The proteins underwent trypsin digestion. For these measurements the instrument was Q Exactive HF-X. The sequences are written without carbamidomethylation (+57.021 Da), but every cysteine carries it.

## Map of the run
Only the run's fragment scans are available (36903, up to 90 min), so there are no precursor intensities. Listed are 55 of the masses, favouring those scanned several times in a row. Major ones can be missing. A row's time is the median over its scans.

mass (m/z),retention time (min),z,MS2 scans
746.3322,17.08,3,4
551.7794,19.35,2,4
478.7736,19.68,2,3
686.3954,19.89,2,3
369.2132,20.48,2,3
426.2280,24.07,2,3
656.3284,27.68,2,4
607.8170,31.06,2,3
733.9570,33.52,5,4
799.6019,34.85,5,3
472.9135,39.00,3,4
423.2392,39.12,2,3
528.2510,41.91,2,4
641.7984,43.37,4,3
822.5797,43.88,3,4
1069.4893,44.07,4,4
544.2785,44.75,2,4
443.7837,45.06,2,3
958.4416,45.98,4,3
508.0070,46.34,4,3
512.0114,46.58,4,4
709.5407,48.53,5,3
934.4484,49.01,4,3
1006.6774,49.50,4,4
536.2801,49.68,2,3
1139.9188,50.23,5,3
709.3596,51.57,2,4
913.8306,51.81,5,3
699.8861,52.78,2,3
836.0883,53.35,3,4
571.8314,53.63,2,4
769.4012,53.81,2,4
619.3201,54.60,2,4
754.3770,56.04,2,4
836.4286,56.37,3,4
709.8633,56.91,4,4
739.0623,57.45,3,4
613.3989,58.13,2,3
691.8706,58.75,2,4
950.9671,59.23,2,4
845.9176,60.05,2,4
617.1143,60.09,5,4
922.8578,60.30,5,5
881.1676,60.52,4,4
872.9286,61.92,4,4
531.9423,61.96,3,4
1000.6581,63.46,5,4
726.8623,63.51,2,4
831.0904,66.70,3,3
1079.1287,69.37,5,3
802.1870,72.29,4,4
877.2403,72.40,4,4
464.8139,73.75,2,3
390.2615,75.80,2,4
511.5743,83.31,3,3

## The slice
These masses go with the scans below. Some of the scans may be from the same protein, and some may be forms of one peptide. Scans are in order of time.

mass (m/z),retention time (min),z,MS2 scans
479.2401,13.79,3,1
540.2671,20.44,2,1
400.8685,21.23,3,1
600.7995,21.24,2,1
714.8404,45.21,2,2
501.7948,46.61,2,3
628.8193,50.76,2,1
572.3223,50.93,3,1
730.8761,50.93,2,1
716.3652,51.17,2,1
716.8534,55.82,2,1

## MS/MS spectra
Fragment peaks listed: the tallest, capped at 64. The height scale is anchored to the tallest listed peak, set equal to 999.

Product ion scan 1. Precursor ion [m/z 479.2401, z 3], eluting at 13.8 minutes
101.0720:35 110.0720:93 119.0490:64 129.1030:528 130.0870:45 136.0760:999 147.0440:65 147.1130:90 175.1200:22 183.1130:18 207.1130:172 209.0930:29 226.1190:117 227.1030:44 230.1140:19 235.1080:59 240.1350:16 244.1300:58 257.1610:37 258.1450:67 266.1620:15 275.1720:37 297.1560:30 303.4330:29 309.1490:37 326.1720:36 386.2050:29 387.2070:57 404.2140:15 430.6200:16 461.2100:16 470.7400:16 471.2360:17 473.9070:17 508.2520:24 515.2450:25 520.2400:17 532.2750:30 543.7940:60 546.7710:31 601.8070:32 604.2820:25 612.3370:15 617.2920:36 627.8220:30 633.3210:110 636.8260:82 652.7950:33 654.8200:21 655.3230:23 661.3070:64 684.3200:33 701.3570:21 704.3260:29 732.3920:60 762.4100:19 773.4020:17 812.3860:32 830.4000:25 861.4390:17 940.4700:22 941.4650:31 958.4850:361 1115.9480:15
Best hit: YADKPEVTQEQK, 99%
Peak annotations:
Imm-Q	101.0720
y1-H2O	129.1030
y1-NH3	130.0870
Imm-Y	136.0760
y1	147.1130
a2	207.1130
internal-PE-H2O	209.0930
internal-PE	227.1030
internal-TQ	230.1140
b2	235.1080
internal-DK	244.1300
y2-H2O	257.1610
y2-NH3	258.1450
y2	275.1720
internal-PEV	326.1720
y3-H2O	386.2050
y3	404.2140
y8-H2O^2	470.7400
y8-NH3^2	471.2360
y4-NH3	515.2450
y4	532.2750
y9^2	543.7940
y11-H2O^2	627.8220
y5	633.3210
y11^2	636.8260
internal-PEVTQE	684.3200
b6	704.3260
y6	732.3920
y7	861.4390
y8-H2O	940.4700
y8-NH3	941.4650
y8	958.4850

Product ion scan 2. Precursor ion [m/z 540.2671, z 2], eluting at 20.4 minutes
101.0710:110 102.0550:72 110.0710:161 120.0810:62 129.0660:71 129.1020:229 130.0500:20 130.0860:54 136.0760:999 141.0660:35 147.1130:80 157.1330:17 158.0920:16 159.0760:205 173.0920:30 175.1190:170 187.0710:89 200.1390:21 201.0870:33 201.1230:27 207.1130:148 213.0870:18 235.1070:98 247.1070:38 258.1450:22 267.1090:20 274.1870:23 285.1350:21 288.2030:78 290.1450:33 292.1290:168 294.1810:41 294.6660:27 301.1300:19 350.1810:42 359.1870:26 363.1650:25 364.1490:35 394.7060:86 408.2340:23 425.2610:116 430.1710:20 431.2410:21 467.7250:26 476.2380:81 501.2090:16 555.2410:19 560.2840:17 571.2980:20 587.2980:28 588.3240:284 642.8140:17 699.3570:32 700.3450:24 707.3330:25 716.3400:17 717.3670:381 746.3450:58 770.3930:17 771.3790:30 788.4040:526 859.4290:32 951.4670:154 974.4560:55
Best hit: GAYAEYHLR, 99%
Peak annotations:
a2	101.0710
Imm-E	102.0550
Imm-H	110.0710
b2	129.0660
Imm-Y	136.0760
y1-NH3	158.0920
internal-AE-CO	173.0920
y1	175.1190
internal-AE	201.0870
internal-AY-CO	207.1130
internal-AY	235.1070
y2	288.2030
b3	292.1290
y4^2	294.6660
internal-YH	301.1300
y5-H2O^2	350.1810
y5^2	359.1870
b4	363.1650
internal-YAE	364.1490
y6^2	394.7060
y3-NH3	408.2340
y3	425.2610
internal-EYH	430.1710
y7-NH3^2	467.7250
y7^2	476.2380
internal-AEYH	501.2090
y4-NH3	571.2980
y4	588.3240
y5-H2O	699.3570
y5-NH3	700.3450
y5	717.3670
y6-H2O	770.3930
y6-NH3	771.3790
y6	788.4040
y7	951.4670

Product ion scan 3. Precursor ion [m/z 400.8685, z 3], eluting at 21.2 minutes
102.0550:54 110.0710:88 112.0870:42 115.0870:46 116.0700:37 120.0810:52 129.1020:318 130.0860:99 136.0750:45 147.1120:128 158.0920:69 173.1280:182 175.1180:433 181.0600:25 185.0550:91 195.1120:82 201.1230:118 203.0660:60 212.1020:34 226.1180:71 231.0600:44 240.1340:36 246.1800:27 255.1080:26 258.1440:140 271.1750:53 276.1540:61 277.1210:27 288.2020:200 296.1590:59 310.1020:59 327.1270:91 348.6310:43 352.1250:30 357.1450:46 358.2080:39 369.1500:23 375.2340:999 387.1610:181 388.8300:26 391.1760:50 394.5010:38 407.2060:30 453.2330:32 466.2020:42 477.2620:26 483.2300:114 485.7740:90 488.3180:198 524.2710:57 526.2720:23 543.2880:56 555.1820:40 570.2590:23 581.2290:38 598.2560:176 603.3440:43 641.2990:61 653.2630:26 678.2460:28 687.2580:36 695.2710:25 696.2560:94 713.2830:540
Best hit: DDRPNDLSLR, 99%
Peak annotations:
Imm-R-NH3	112.0870
y1-NH3	158.0920
internal-LS-CO	173.1280
y1	175.1180
internal-LS	201.1230
a2	203.0660
internal-PN	212.1020
b2	231.0600
y2-NH3	271.1750
y2	288.2020
internal-PND	327.1270
b6-NH3^2	348.6310
b6^2	357.1450
y3-NH3	358.2080
b3-H2O	369.1500
y3	375.2340
b3	387.1610
b4-H2O	466.2020
y8-NH3^2	477.2620
internal-DRPN	483.2300
y8^2	485.7740
y4	488.3180
y9^2	543.2880
a5	570.2590
b5-NH3	581.2290
b5	598.2560
y5	603.3440
b6-H2O	695.2710
b6-NH3	696.2560
b6	713.2830

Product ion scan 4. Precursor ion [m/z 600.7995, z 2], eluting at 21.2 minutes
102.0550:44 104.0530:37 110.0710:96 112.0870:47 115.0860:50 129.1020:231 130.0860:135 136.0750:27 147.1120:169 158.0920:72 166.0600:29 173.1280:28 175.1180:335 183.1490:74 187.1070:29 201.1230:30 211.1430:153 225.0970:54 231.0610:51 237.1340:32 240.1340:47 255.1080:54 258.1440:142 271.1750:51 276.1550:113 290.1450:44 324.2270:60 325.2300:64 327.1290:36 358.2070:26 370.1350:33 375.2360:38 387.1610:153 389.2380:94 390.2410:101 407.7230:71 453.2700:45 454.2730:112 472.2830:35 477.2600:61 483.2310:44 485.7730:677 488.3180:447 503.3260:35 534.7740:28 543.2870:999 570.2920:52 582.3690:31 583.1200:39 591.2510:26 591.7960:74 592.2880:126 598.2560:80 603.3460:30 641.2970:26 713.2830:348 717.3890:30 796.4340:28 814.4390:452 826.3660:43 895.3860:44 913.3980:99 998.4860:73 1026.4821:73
Same neutral mass as scan 3, in a different charge state and at about the same time. Shared peaks include scan 3's b5, b6, y1, y3, y4, y5, y8^2 and y9^2.
Best hit: DDRPNDLSLR, 99%
Peak annotations:
Imm-R-NH3	112.0870
y1-NH3	158.0920
internal-LS-CO	173.1280
y1	175.1180
internal-LS	201.1230
b2	231.0610
y2-NH3	271.1750
internal-PND	327.1290
y3-NH3	358.2070
b3-NH3	370.1350
y3	375.2360
b3	387.1610
y7^2	407.7230
y8-NH3^2	477.2600
internal-DRPN	483.2310
y8^2	485.7730
y4	488.3180
y9-NH3^2	534.7740
y9^2	543.2870
prec-H2O^2	591.7960
prec-NH3^2	592.2880
b5	598.2560
y5	603.3460
b6	713.2830
y6	717.3890
y7-H2O	796.4340
y7	814.4390
b7	826.3660
b8-H2O	895.3860
b8	913.3980
a9	998.4860
b9	1026.4821

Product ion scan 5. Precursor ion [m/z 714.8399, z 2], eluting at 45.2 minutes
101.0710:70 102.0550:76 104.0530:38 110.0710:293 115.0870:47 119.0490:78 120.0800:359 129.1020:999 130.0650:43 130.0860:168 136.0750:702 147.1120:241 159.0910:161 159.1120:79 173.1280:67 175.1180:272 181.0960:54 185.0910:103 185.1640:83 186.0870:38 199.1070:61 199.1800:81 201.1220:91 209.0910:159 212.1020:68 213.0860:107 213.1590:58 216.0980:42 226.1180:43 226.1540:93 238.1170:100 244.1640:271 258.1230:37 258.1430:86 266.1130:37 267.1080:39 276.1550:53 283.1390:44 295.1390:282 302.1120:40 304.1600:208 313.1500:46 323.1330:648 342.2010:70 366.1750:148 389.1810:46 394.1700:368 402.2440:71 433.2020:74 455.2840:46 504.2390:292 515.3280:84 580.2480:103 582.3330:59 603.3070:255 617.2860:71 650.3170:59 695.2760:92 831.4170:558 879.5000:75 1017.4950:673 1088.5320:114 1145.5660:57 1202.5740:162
Best hit: EPGGAWDLVAEER, 99%
Peak annotations:
a1	102.0550
Imm-W	159.0910
y1	175.1180
internal-LV-CO	185.1640
internal-GGA	186.0870
a2	199.1070
b2-H2O	209.0910
internal-PGG	212.1020
internal-LV	213.1590
internal-AW	258.1230
b3-H2O	266.1130
internal-PGGA	283.1390
internal-WD	302.1120
y2	304.1600
b4-H2O	323.1330
b5-H2O	394.1700
y3	433.2020
y4	504.2390
b6-H2O	580.2480
y5	603.3070
y12^2	650.3170
b7-H2O	695.2760
y7	831.4170
y8	1017.4950
y9	1088.5320
y11	1202.5740

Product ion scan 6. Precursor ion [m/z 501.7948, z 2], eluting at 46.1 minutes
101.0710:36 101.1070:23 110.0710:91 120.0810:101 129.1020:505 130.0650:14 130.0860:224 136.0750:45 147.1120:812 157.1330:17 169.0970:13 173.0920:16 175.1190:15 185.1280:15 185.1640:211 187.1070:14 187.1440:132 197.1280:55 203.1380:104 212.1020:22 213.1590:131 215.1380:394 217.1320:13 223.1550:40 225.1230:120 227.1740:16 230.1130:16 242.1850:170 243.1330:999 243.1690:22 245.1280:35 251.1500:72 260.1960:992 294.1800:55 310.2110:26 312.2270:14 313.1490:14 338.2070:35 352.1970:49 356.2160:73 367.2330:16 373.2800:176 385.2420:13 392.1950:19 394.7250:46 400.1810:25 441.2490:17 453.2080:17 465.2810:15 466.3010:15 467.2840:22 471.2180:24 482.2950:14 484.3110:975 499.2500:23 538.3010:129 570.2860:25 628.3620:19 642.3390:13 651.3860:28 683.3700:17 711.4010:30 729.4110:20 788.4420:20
Best hit: TIHLPFFK, 99%
Peak annotations:
Imm-K	101.1070
Imm-H	110.0710
Imm-F	120.0810
y1-H2O	129.1020
y1-NH3	130.0860
y1	147.1120
a2	187.1440
b2-H2O	197.1280
b2	215.1380
y2	294.1800
b3	352.1970
internal-PFF	392.1950
y6^2	394.7250
y3	441.2490
b4	465.2810
y4	538.3010
y5	651.3860
y6	788.4420

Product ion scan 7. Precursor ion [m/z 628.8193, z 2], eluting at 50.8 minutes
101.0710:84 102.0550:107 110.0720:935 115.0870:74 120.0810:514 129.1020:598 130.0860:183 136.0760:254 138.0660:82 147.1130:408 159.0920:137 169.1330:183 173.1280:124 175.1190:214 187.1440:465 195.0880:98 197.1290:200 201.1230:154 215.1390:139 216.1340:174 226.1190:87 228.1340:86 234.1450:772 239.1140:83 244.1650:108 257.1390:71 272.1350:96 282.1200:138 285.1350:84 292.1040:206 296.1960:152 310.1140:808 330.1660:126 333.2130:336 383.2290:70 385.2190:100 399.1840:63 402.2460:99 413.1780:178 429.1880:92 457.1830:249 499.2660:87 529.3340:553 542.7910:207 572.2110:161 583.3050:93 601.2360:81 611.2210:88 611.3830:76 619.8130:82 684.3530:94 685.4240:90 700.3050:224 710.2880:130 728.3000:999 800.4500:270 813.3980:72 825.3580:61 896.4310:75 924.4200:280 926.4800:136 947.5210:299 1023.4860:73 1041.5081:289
Best hit: DGHFDGVPVVSK, 99%
Peak annotations:
Imm-H	110.0720
Imm-F	120.0810
y1-H2O	129.1020
y1-NH3	130.0860
y1	147.1130
internal-VP-CO	169.1330
internal-GH	195.0880
internal-VP	197.1290
y2-H2O	216.1340
y2	234.1450
internal-HF-CO	257.1390
a3	282.1200
internal-HF	285.1350
b3-H2O	292.1040
internal-VPV	296.1960
b3	310.1140
y3	333.2130
internal-PVVS	383.2290
b8^2	413.1780
a4	429.1880
b4	457.1830
y5	529.3340
y10^2	542.7910
b5	572.2110
b6-H2O	611.2210
prec-H2O^2	619.8130
y7	685.4240
a7	700.3050
b7-H2O	710.2880
b7	728.3000
y8	800.4500
b8	825.3580
a9	896.4310
b9	924.4200
y9	947.5210
b10	1023.4860

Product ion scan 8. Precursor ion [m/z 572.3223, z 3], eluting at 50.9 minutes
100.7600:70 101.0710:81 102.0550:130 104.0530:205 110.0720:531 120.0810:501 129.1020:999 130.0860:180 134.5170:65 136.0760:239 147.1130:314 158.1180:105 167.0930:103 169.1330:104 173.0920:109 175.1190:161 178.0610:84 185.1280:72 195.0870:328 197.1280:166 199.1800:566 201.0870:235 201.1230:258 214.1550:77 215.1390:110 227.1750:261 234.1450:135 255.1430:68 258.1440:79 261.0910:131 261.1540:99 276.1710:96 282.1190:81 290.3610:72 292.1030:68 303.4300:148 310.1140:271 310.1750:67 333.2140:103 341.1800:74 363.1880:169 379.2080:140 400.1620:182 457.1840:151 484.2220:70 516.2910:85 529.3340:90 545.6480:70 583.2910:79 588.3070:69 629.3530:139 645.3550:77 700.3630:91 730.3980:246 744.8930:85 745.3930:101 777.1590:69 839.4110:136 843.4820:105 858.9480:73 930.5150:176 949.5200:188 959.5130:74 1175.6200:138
Best hit: LIAELGSTSITHLGFR, 99%
Peak annotations:
Imm-E	102.0550
Imm-H	110.0720
Imm-F	120.0810
y1	175.1190
a2	199.1800
b2	227.1750
internal-LGS	258.1440
y3	379.2080
y11^2	588.3070
y5	629.3530
y13-H2O^2	700.3630
y6	730.3980
y14^2	744.8930
y14^2 13C	745.3930
y7	843.4820
y8	930.5150
y11	1175.6200

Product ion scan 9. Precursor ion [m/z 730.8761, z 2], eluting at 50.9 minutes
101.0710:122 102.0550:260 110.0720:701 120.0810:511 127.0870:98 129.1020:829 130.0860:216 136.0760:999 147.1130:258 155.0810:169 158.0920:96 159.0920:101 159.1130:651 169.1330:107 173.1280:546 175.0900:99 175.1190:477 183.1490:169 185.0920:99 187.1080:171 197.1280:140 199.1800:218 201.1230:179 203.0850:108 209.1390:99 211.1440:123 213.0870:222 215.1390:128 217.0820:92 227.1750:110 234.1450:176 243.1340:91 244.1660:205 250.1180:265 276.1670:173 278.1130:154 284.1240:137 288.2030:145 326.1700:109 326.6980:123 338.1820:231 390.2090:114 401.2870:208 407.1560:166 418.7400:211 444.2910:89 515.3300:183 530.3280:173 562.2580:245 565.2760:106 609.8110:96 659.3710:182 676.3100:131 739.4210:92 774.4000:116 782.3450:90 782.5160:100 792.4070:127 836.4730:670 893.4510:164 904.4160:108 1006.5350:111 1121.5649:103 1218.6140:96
Best hit: LEPDLTNLMATSR, 90%
Peak annotations:
Imm-E	102.0550
y1-NH3	158.0920
y1	175.1190
a2	215.1390
b2	243.1340
y5	565.2760
y11^2	609.8110
y7-H2O	774.4000
y7	792.4070
y8	893.4510
y9	1006.5350
y10	1121.5649
y11	1218.6140

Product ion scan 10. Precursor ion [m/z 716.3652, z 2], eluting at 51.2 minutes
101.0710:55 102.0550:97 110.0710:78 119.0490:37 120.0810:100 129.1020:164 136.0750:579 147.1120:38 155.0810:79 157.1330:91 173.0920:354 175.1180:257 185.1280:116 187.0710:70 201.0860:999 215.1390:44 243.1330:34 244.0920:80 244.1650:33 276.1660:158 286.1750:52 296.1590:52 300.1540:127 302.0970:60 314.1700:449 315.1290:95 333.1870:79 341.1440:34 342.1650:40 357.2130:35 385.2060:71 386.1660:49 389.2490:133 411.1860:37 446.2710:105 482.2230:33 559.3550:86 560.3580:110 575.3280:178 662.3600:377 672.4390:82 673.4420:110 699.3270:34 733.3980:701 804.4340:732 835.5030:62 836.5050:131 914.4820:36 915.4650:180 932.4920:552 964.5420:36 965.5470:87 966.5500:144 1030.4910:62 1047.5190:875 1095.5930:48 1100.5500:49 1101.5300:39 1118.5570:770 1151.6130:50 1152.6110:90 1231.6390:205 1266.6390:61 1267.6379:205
Best hit: AELADQAASWLTR, 99%
Peak annotations:
Imm-Q	101.0710
Imm-E	102.0550
internal-LA-CO	157.1330
a2	173.0920
y1	175.1180
internal-LA	185.1280
internal-AD	187.0710
b2	201.0860
internal-LT	215.1390
internal-EL	243.1330
internal-DQ	244.0920
y2	276.1660
a3	286.1750
b3-H2O	296.1590
internal-LAD	300.1540
b3	314.1700
internal-ADQ	315.1290
a4	357.2130
b4	385.2060
internal-ADQA	386.1660
y3	389.2490
b5-H2O	482.2230
y4	575.3280
y5	662.3600
b7	699.3270
y6	733.3980
y7	804.4340
y8-H2O	914.4820
y8-NH3	915.4650
y8	932.4920
y9-NH3	1030.4910
y9	1047.5190
y10-H2O	1100.5500
y10-NH3	1101.5300
y10	1118.5570
y11	1231.6390

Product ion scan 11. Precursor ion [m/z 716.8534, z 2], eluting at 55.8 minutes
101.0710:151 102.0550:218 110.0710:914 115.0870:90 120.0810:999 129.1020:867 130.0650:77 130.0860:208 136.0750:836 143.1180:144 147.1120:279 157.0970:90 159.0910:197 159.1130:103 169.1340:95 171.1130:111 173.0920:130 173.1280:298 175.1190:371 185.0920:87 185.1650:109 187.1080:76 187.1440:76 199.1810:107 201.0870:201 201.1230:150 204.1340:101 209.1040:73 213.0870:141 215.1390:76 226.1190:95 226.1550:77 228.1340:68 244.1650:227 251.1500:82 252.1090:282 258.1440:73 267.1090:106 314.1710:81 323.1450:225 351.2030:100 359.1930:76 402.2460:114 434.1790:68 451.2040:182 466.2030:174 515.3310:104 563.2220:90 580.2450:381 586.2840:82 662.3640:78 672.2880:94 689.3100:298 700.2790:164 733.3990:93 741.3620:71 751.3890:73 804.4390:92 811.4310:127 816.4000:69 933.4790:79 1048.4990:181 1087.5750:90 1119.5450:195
Relative to scan 10, this peptide measures about 0.98 Da heavier. Recurring here: that scan's b2, b3, y1, y5, y6 and y7. Shifted by that mass: that scan's y8 to 933.4790, y9 to 1048.4990, y10 to 1119.5450.
Best hit: AELADQ[Deamidated]AASWLTR, 90%
Peak annotations:
Imm-E	102.0550
Imm-W	159.0910
a2	173.0920
y1	175.1190
b2	201.0870
b3	314.1710
y5	662.3640
y6	733.3990
y7	804.4390
y8	933.4790
y9	1048.4990
y10	1119.5450

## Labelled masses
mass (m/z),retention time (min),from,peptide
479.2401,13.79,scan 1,YADKPEVTQEQK
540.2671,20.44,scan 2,GAYAEYHLR
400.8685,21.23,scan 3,DDRPNDLSLR
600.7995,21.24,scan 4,DDRPNDLSLR
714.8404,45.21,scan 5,EPGGAWDLVAEER
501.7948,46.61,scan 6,TIHLPFFK
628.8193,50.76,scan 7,DGHFDGVPVVSK
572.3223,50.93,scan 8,LIAELGSTSITHLGFR
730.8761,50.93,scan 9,LEPDLTNLMATSR
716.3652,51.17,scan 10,AELADQAASWLTR
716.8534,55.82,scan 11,AELADQ[Deamidated]AASWLTR